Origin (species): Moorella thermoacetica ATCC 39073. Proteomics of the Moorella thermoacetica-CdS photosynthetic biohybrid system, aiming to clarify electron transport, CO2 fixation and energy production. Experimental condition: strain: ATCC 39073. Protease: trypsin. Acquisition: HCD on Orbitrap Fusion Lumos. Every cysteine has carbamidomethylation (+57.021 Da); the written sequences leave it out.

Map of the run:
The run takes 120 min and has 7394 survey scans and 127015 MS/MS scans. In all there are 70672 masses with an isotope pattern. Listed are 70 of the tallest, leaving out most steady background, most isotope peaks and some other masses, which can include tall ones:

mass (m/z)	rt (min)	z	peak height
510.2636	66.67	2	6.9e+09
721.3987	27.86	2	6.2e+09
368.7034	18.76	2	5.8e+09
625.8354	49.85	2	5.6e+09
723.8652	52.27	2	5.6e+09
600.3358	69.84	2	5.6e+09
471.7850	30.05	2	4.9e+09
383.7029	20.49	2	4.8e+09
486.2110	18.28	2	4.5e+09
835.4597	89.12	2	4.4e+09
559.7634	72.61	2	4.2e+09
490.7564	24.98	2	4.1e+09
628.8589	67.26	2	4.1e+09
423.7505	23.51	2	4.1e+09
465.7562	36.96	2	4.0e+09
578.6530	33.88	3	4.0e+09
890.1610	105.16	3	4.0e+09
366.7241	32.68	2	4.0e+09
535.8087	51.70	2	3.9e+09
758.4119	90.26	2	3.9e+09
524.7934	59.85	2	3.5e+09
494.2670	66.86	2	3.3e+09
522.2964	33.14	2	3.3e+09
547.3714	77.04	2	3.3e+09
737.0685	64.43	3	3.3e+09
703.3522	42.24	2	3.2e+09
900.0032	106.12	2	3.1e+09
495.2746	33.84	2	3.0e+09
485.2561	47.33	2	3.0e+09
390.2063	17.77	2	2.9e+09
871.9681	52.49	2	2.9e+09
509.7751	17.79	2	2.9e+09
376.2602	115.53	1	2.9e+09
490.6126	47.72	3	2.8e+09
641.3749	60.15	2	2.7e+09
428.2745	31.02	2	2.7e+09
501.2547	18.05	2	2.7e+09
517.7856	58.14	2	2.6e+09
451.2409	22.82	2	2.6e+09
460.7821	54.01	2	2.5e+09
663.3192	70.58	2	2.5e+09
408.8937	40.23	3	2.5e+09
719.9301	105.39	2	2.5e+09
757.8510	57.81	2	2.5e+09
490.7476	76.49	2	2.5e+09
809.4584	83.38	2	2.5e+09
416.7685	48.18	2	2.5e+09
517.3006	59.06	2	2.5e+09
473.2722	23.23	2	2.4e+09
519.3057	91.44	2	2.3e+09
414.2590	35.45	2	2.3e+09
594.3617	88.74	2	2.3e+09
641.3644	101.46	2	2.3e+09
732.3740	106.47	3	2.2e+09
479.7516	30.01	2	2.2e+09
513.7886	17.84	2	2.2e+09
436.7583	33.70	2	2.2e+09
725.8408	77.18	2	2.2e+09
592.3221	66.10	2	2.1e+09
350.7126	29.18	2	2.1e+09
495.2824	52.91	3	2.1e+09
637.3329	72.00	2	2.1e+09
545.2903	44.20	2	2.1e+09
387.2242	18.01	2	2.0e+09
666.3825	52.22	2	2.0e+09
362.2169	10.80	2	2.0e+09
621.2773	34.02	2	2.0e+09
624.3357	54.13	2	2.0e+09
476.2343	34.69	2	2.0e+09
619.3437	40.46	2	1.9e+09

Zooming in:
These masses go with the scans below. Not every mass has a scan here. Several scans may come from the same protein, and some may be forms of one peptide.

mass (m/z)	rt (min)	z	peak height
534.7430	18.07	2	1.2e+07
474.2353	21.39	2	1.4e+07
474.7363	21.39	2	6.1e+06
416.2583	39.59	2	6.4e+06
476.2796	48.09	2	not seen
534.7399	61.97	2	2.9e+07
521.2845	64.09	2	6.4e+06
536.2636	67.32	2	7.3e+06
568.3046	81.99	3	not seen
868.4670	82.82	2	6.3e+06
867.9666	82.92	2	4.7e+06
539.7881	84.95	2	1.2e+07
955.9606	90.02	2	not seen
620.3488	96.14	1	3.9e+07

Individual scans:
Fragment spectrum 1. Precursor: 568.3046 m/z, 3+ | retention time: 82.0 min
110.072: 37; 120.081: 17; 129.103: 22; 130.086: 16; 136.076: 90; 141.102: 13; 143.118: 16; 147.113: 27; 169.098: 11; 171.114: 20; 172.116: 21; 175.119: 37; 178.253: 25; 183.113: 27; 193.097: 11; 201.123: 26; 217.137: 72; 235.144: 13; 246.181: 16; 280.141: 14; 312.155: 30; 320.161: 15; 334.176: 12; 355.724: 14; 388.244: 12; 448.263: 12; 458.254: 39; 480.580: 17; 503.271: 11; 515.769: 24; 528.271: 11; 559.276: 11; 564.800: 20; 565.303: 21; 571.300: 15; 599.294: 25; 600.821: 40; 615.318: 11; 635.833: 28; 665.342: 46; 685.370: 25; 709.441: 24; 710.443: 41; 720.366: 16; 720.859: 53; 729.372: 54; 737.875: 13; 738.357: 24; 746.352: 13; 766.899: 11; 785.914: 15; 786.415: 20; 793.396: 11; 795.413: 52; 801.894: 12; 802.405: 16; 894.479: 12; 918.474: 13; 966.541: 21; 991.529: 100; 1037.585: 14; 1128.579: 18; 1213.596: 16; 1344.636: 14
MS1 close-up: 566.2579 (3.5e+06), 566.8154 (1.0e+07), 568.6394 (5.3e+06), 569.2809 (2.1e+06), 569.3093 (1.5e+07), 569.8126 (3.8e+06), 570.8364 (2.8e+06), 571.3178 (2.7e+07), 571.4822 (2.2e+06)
Plausible peptides:
#1 IGYVAAHPDFLAAMVK: 0.99
Marked peaks: [(110.07, "Imm-H"), (120.08, "Imm-F"), (129.10, "y1-H2O"), (130.09, "y1-NH3"), (136.08, "Imm-Y"), (143.12, "a2"), (147.11, "y1"), (171.11, "b2"), (246.18, "y2"), (280.14, "int. AAH"), (320.16, "int. GYV"), (334.18, "b3"), (448.26, "y4"), (564.80, "y10++"), (565.30, "y10++ isotope"), (615.32, "int. PDFLAA"), (635.83, "y12++"), (685.37, "y13++"), (720.37, "b14-H2O++"), (729.37, "b14++"), (766.90, "y14++"), (786.42, "y15-H2O++"), (795.41, "y15++"), (894.48, "y8"), (991.53, "y9"), (1128.58, "y10")]

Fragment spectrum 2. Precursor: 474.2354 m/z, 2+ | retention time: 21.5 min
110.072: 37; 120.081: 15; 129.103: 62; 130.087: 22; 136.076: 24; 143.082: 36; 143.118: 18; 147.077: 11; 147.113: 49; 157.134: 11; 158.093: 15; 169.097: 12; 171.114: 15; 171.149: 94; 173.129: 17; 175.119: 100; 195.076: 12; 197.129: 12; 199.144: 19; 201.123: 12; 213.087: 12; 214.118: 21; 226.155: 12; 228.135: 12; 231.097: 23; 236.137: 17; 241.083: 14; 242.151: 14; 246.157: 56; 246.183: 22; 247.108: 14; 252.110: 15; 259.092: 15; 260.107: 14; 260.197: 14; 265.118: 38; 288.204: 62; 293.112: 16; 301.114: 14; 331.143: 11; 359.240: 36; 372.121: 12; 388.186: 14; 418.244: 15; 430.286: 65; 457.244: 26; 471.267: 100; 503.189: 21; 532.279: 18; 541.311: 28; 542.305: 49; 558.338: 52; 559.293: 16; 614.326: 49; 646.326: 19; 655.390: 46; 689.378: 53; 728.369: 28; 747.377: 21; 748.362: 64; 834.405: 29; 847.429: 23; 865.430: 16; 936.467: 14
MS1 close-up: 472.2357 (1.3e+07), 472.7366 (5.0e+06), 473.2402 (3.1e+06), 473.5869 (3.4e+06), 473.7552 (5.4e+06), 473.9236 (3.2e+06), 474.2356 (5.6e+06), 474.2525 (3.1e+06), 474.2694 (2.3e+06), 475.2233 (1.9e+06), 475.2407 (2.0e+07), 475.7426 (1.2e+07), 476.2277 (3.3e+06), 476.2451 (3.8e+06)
Plausible peptides:
#1 EEMQAIAR: 0.99
Marked peaks: [(158.09, "y1-NH3"), (175.12, "y1"), (231.10, "a2"), (241.08, "b2-H2O"), (246.16, "y2"), (259.09, "b2"), (331.14, "int. MQA"), (359.24, "y3"), (372.12, "b3-H2O"), (541.31, "y5-NH3"), (558.34, "y5"), (689.38, "y6")]
Further peaks fit a co-eluting peptide: AAAAVVAHNPGGDLR [z=3] - b2 143.08, b3 214.12, y2 288.20, y6 614.33, y7 728.37, y8 865.43, y9 936.47

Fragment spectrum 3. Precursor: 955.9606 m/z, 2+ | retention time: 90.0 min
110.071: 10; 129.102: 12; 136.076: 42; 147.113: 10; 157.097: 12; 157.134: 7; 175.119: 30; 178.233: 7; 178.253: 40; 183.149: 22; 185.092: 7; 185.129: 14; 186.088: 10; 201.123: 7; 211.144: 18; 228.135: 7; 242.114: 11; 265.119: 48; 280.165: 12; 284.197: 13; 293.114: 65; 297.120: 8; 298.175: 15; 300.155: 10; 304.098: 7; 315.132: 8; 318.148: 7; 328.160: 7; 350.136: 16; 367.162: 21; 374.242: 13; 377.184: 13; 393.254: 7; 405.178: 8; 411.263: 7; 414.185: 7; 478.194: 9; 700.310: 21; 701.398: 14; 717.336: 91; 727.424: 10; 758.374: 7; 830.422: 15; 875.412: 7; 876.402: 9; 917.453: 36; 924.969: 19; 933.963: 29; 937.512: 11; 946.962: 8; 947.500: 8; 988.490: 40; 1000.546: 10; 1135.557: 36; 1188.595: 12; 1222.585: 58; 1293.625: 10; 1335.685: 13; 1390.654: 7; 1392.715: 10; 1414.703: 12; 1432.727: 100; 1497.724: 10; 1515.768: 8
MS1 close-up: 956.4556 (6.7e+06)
Plausible peptides:
#1 YEGQPLSFASLPGMQER picked at isotope +1: 0.99
Marked peaks: [(136.08, "Imm-Y"), (175.12, "y1"), (183.15, "int. PL-CO"), (186.09, "int. GQ"), (201.12, "int. LS"), (211.14, "int. PL"), (265.12, "a2"), (280.17, "int. PLS-H2O"), (293.11, "b2"), (297.12, "int. EGQ-H2O"), (298.18, "int. PLS"), (315.13, "int. EGQ"), (350.14, "b3"), (478.19, "b4"), (700.31, "y6-NH3"), (717.34, "y6"), (830.42, "y7"), (917.45, "y8"), (988.49, "y9"), (1135.56, "y10"), (1222.59, "y11"), (1335.69, "y12"), (1432.73, "y13")]

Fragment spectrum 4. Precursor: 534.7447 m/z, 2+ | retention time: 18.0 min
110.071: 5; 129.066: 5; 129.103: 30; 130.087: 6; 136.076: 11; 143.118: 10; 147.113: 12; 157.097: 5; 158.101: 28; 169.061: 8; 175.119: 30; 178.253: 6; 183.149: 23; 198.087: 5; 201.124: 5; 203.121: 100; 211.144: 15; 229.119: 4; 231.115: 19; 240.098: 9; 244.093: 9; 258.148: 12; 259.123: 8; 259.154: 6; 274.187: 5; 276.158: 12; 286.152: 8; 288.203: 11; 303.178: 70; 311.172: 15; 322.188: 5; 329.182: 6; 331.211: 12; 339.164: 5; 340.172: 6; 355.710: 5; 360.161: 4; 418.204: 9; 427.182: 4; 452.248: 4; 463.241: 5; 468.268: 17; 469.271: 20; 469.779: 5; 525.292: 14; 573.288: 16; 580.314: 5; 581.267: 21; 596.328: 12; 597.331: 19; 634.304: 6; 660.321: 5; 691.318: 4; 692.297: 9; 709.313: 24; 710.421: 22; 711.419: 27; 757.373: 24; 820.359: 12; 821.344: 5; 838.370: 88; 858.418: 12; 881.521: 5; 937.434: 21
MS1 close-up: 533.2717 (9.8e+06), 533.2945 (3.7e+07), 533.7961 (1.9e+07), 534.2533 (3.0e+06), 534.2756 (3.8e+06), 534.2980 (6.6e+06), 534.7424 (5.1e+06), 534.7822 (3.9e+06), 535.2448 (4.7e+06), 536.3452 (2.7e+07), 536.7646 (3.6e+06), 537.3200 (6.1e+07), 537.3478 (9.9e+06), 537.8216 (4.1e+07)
Plausible peptides:
#1 MVEQYDQR: 0.99
Marked peaks: [(136.08, "Imm-Y"), (175.12, "y1"), (201.12, "int. VE-CO"), (203.12, "a2"), (229.12, "int. VE"), (231.12, "b2"), (244.09, "int. DQ"), (286.15, "y2-NH3"), (303.18, "y2"), (360.16, "b3"), (418.20, "y3"), (581.27, "y4"), (691.32, "y5-H2O"), (692.30, "y5-NH3"), (820.36, "y6-H2O"), (821.34, "y6-NH3"), (838.37, "y6"), (937.43, "y7")]

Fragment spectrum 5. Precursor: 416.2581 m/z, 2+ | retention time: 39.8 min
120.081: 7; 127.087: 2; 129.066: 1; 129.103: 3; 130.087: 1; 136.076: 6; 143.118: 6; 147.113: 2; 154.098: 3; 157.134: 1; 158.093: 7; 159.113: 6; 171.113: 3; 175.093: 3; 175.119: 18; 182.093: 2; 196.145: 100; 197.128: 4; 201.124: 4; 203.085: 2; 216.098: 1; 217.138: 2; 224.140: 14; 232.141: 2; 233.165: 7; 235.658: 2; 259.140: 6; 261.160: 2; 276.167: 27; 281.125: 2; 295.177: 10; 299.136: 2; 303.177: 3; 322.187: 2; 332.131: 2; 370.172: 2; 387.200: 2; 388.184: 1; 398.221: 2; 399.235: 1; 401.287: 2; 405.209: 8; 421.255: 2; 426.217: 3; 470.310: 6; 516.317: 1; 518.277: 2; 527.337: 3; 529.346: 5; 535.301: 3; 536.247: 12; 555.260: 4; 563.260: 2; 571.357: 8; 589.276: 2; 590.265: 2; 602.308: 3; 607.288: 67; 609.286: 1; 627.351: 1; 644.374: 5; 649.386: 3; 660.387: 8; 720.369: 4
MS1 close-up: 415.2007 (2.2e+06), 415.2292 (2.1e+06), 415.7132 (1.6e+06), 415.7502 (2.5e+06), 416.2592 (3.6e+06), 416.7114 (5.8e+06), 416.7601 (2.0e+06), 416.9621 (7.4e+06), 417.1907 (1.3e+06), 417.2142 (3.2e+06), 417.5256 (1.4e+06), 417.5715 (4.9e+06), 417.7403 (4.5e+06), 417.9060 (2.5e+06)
Plausible peptides: unassigned

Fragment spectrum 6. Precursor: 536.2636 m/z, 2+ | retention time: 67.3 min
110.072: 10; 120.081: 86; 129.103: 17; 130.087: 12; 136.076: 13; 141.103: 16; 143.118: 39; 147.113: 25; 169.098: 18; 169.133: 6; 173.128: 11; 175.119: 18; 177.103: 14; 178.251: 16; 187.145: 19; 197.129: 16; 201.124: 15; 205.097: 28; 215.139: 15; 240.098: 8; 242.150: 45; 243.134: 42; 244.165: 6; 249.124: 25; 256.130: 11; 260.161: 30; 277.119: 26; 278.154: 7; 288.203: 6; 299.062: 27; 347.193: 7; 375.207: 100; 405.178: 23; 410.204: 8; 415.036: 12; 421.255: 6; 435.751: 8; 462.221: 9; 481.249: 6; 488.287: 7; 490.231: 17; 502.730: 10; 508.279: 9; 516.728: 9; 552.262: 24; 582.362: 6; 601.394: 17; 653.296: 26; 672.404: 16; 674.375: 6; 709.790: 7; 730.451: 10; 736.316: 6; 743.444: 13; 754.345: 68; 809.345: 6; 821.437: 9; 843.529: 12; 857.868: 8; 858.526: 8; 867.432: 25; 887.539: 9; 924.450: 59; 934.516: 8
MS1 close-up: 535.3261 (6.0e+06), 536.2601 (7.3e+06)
Plausible peptides:
#1 FGLTYDPMK: 0.99
Marked peaks: [(120.08, "Imm-F"), (129.10, "y1-H2O"), (130.09, "y1-NH3"), (136.08, "Imm-Y"), (147.11, "y1"), (177.10, "a2"), (205.10, "b2"), (278.15, "y2"), (375.21, "y3"), (490.23, "y4"), (653.30, "y5"), (754.35, "y6"), (867.43, "y7"), (924.45, "y8")]

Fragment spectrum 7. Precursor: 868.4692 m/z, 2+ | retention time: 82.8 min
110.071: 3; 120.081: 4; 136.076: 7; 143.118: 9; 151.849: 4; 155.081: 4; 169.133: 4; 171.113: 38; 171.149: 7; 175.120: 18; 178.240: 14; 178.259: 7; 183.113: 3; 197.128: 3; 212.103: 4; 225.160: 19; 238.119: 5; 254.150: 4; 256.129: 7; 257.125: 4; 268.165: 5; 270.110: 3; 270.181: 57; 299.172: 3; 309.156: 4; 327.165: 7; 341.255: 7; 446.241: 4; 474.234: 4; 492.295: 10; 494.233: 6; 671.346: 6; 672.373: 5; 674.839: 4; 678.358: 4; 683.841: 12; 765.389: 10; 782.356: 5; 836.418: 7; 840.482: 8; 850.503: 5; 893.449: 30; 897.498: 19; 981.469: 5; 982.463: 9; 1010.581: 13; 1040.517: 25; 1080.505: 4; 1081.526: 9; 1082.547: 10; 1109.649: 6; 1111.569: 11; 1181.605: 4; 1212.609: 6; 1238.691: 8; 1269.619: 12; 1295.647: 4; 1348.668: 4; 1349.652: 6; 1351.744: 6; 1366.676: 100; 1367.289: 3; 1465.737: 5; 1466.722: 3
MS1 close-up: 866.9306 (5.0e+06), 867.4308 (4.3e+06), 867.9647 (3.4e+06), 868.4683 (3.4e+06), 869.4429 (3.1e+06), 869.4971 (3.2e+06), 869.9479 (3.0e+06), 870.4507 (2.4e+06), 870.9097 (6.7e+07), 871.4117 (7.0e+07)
Plausible peptides:
#1 VAVVPGTAFGASGEGFIR picked at isotope +1: 0.99
Marked peaks: [(120.08, "Imm-F"), (143.12, "a2"), (155.08, "int. PG"), (169.13, "int. VP-CO"), (171.11, "b2"), (175.12, "y1"), (197.13, "int. VP"), (238.12, "int. PGT-H2O"), (254.15, "int. VPG"), (256.13, "int. PGT"), (270.18, "b3"), (327.17, "int. PGTA"), (474.23, "int. PGTAF"), (492.30, "y4"), (674.84, "y14-H2O++"), (678.36, "y6"), (683.84, "y14++"), (765.39, "y7"), (893.45, "y9"), (1040.52, "y10"), (1212.61, "y12"), (1269.62, "y13"), (1348.67, "y14-H2O"), (1349.65, "y14-NH3"), (1366.68, "y14"), (1465.74, "y15")]

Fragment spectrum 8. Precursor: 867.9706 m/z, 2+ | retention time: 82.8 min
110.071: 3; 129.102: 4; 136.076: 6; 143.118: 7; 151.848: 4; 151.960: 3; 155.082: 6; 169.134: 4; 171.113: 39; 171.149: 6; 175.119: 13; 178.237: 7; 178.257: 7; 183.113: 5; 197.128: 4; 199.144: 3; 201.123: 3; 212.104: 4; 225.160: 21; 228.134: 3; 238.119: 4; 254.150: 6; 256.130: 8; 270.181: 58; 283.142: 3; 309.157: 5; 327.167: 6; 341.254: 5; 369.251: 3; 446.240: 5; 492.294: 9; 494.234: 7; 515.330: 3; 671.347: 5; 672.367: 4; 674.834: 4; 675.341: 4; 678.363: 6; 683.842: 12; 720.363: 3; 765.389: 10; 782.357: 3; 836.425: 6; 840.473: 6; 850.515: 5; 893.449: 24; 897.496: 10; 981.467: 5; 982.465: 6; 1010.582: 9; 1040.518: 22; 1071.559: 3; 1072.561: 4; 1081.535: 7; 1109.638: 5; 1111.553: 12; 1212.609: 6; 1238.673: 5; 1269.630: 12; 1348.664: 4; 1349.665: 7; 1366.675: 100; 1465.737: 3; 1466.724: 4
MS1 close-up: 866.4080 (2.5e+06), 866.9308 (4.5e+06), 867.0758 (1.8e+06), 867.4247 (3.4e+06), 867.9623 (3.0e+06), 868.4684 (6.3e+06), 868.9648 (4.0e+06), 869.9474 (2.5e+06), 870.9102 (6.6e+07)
Plausible peptides:
#1 VAVVPGTAFGASGEGFIR: 0.90
Marked peaks: [(143.12, "a2"), (155.08, "int. PG"), (169.13, "int. VP-CO"), (171.11, "b2"), (171.15, "int. VV-CO"), (175.12, "y1"), (197.13, "int. VP"), (199.14, "int. VV"), (238.12, "int. PGT-H2O"), (254.15, "int. VPG"), (256.13, "int. PGT"), (270.18, "b3"), (327.17, "int. PGTA"), (341.25, "a4"), (369.25, "b4"), (492.29, "y4"), (674.83, "y14-H2O++"), (675.34, "y14-H2O++ isotope"), (678.36, "y6"), (683.84, "y14++"), (765.39, "y7"), (836.43, "y8"), (893.45, "y9"), (1040.52, "y10"), (1111.55, "y11"), (1212.61, "y12"), (1269.63, "y13"), (1348.66, "y14-H2O"), (1366.68, "y14"), (1465.74, "y15")]

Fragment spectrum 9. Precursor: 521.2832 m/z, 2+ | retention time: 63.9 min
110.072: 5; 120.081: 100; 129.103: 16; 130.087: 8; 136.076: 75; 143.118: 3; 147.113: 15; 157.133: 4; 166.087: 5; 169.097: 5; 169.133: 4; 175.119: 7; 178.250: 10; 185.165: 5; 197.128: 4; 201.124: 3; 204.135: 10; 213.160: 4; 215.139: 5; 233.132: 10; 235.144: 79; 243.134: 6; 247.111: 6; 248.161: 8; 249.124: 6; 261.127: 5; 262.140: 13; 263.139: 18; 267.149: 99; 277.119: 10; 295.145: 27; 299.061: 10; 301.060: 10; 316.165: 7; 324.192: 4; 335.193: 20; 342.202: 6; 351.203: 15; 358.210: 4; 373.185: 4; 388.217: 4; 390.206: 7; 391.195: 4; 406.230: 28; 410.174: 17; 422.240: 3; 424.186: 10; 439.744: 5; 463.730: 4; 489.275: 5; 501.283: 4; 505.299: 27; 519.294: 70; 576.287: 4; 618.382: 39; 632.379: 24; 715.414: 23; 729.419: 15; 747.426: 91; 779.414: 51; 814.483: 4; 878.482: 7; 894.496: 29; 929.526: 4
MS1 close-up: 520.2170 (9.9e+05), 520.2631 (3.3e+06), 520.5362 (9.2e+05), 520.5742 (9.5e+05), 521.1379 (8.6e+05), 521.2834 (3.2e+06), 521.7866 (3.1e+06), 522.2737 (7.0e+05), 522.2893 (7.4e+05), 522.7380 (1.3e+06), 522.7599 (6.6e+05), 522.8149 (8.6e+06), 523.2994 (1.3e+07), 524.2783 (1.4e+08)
Plausible peptides:
#1 FFELVASTK: 0.99
Marked peaks: [(120.08, "Imm-F"), (129.10, "y1-H2O"), (130.09, "y1-NH3"), (147.11, "y1"), (185.17, "int. LV-CO"), (213.16, "int. LV"), (215.14, "int. EL-CO"), (243.13, "int. EL"), (248.16, "y2"), (249.12, "int. FE-CO"), (267.15, "a2"), (277.12, "int. FE"), (295.15, "b2"), (324.19, "int. ELV-H2O"), (335.19, "y3"), (342.20, "int. ELV"), (388.22, "y4-H2O"), (390.21, "int. FEL"), (406.23, "y4"), (424.19, "b3"), (489.28, "int. FELV"), (505.30, "y5"), (618.38, "y6"), (729.42, "y7-H2O"), (747.43, "y7"), (894.50, "y8")]
Further peaks fit a co-eluting peptide: YVM[Oxidation]LPAFGK [z=2] - y2 204.14, b2 263.14, y3 351.20, b3 410.17, y4 422.24, y5 519.29, y6 632.38, y7 779.41, y8 878.48

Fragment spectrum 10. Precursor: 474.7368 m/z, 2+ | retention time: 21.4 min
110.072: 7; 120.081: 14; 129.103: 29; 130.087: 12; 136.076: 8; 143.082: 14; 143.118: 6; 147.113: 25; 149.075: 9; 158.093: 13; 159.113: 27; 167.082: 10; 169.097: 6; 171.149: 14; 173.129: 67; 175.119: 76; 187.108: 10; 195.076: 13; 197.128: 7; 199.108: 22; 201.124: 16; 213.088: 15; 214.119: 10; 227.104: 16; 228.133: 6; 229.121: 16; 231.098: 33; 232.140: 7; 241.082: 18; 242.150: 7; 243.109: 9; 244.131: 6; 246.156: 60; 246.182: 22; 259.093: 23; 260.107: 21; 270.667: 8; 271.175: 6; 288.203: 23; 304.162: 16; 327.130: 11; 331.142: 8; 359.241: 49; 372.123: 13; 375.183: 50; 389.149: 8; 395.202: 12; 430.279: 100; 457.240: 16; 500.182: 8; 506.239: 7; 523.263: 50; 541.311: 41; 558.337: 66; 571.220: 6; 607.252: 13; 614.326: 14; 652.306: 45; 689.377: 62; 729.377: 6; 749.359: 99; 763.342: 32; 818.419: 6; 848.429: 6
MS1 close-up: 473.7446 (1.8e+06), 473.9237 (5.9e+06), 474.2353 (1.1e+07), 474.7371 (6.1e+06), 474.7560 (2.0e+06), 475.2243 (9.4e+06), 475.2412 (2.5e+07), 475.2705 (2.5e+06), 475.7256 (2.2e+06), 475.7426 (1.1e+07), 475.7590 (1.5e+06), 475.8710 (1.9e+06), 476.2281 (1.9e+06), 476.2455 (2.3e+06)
Plausible peptides:
#1 EEMQAIAR picked at isotope +1: 0.99
Marked peaks: [(158.09, "y1-NH3"), (175.12, "y1"), (231.10, "a2"), (241.08, "b2-H2O"), (246.16, "y2"), (259.09, "b2"), (331.14, "int. MQA"), (359.24, "y3"), (372.12, "b3-H2O"), (389.15, "int. EMQ"), (430.28, "y4"), (500.18, "b4-H2O"), (541.31, "y5-NH3"), (558.34, "y5"), (571.22, "b5-H2O"), (689.38, "y6"), (818.42, "y7")]

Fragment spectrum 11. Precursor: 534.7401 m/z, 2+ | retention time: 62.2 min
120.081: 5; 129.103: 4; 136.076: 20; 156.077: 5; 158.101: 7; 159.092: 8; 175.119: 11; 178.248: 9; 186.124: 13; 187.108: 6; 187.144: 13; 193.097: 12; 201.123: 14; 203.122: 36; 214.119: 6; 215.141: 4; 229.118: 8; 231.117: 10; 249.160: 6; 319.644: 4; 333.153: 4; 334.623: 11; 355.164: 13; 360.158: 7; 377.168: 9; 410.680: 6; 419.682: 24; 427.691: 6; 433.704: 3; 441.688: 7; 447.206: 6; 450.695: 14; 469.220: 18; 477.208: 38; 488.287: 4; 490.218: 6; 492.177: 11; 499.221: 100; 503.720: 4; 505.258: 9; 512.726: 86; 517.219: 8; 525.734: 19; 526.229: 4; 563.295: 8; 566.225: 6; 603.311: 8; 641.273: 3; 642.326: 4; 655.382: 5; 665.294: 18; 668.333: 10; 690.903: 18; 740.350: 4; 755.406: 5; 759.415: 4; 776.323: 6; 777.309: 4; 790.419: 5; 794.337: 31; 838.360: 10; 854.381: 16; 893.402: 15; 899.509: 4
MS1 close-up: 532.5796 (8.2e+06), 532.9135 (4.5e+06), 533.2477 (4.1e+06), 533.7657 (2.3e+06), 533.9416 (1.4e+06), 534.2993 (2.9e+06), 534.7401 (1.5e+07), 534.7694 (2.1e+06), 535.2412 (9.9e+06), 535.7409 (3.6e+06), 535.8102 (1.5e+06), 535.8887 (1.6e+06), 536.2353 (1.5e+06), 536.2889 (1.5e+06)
Same precursor as scan 4, but 44 min later. Recurring here: scan 4's b2, b3, y1 and y6.
Plausible peptides:
#1 MVEQYDQR: 0.70
#2 something else: 0.30
Marked peaks: [(136.08, "Imm-Y"), (175.12, "y1"), (203.12, "a2"), (231.12, "b2"), (355.16, "y5++"), (360.16, "b3"), (410.68, "y6-H2O++"), (419.68, "y6++"), (469.22, "y7++"), (525.73, "prec-H2O++"), (526.23, "prec-NH3++"), (838.36, "y6")]

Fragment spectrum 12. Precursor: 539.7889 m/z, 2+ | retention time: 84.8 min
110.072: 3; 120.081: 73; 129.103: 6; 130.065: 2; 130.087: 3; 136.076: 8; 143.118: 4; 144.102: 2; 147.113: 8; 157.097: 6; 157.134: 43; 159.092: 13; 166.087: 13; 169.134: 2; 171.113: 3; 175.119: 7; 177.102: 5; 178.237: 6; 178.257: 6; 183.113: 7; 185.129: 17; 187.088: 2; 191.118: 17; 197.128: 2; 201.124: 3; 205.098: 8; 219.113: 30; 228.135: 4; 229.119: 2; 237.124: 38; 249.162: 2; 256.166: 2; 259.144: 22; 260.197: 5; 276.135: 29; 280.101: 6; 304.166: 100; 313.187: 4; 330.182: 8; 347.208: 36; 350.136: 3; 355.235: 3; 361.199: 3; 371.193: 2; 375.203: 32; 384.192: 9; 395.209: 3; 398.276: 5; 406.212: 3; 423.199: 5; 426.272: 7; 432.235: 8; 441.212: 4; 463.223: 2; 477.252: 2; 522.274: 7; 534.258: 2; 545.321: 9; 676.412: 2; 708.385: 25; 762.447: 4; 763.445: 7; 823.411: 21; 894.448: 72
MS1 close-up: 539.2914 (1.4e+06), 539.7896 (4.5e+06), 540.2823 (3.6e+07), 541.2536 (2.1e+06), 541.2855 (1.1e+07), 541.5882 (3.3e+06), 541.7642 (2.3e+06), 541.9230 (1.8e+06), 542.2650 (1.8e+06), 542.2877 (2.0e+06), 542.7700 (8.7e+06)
Plausible peptides:
#1 AIADYLAWR: 0.99
Marked peaks: [(136.08, "Imm-Y"), (157.13, "a2"), (159.09, "Imm-W"), (175.12, "y1"), (185.13, "b2"), (256.17, "b3"), (350.14, "int. ADY"), (361.20, "y2"), (371.19, "b4"), (432.24, "y3"), (463.22, "int. IADY"), (534.26, "b5"), (545.32, "y4"), (708.39, "y5"), (823.41, "y6"), (894.45, "y7")]

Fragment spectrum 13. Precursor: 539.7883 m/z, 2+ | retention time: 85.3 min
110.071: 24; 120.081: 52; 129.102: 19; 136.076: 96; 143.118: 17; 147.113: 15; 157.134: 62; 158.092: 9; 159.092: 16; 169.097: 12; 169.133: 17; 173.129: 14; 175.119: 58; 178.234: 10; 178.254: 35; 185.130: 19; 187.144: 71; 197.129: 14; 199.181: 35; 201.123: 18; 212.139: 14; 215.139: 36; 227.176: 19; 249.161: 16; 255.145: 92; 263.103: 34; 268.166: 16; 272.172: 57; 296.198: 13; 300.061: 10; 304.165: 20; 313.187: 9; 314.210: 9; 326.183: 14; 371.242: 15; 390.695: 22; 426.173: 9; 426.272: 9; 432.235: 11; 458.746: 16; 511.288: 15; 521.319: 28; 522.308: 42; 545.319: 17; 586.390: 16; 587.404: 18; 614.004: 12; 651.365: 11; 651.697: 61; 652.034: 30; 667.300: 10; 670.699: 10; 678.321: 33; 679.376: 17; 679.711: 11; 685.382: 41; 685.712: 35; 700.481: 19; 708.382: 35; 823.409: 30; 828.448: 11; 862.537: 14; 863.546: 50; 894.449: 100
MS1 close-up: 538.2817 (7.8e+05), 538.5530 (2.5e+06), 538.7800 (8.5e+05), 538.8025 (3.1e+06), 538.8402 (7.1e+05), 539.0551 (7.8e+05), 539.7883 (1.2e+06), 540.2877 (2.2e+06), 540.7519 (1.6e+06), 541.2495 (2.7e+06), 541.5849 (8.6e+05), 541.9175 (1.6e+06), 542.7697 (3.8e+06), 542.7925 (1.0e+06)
The same precursor as scan 12. Recurring here: scan 12's b2, y1, y3, y4, y5, y6 and y7.
Plausible peptides:
#1 AIADYLAWR: 0.99
Marked peaks: [(136.08, "Imm-Y"), (157.13, "a2"), (158.09, "y1-NH3"), (159.09, "Imm-W"), (175.12, "y1"), (185.13, "b2"), (432.24, "y3"), (545.32, "y4"), (708.38, "y5"), (823.41, "y6"), (894.45, "y7")]

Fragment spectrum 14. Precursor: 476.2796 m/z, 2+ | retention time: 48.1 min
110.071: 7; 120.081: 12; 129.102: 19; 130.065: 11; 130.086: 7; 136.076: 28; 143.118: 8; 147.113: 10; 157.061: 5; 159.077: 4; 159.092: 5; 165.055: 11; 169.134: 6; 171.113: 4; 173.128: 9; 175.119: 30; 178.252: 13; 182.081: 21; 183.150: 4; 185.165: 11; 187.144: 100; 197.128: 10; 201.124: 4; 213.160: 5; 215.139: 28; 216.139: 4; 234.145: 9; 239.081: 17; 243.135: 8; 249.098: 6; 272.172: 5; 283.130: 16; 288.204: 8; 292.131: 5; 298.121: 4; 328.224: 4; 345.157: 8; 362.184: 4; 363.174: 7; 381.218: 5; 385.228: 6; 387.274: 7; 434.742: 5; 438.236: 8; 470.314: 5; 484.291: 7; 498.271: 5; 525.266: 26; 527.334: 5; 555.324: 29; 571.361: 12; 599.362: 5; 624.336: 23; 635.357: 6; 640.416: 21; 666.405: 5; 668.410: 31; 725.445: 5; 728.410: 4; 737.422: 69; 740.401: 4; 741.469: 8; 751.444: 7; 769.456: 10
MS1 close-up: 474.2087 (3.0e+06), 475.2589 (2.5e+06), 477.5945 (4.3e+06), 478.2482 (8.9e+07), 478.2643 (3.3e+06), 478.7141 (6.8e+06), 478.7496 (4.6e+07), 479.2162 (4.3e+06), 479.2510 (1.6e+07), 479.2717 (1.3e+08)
Plausible peptides:
#1 TILVSGFSK: 0.99
Marked peaks: [(120.08, "Imm-F"), (129.10, "y1-H2O"), (130.09, "y1-NH3"), (147.11, "y1"), (187.14, "a2"), (197.13, "b2-H2O"), (215.14, "b2"), (234.15, "y2"), (292.13, "int. SGF"), (328.22, "b3"), (381.22, "y3"), (438.24, "y4"), (525.27, "y5"), (624.34, "y6"), (737.42, "y7")]

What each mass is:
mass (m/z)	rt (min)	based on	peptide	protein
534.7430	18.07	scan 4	MVEQYDQR	Aminotransferase (Q2RJ87)
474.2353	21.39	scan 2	EEMQAIAR	Aminotransferase (Q2RJ87)
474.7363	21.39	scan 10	EEMQAIAR picked at isotope +1	Aminotransferase (Q2RJ87)
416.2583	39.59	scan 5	unknown	-
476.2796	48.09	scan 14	TILVSGFSK	Aminotransferase (Q2RJ87)
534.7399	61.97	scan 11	MVEQYDQR (uncertain)	Aminotransferase (Q2RJ87), if the peptide is right
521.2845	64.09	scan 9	FFELVASTK	Aminotransferase (Q2RJ87)
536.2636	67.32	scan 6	FGLTYDPMK	Aminotransferase (Q2RJ87)
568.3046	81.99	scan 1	IGYVAAHPDFLAAMVK	Aminotransferase (Q2RJ87)
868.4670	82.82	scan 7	VAVVPGTAFGASGEGFIR picked at isotope +1	Aminotransferase (Q2RJ87)
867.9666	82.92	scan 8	VAVVPGTAFGASGEGFIR	Aminotransferase (Q2RJ87)
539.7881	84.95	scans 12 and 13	AIADYLAWR	Aminotransferase (Q2RJ87)
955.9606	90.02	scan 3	YEGQPLSFASLPGMQER picked at isotope +1	Aminotransferase (Q2RJ87)
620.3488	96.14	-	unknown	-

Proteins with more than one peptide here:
- Scans 1, 2, 3, 4, 6, 7, 8, 9, 10, 12, 13 and 14: 9 peptides of Aminotransferase (Moth_1188, Q2RJ87). These scans cover residues 28-36, 81-98, 190-197, 217-242, 251-266, 297-304 and 352-369 of its 404 residues. Scan 11 may belong here too.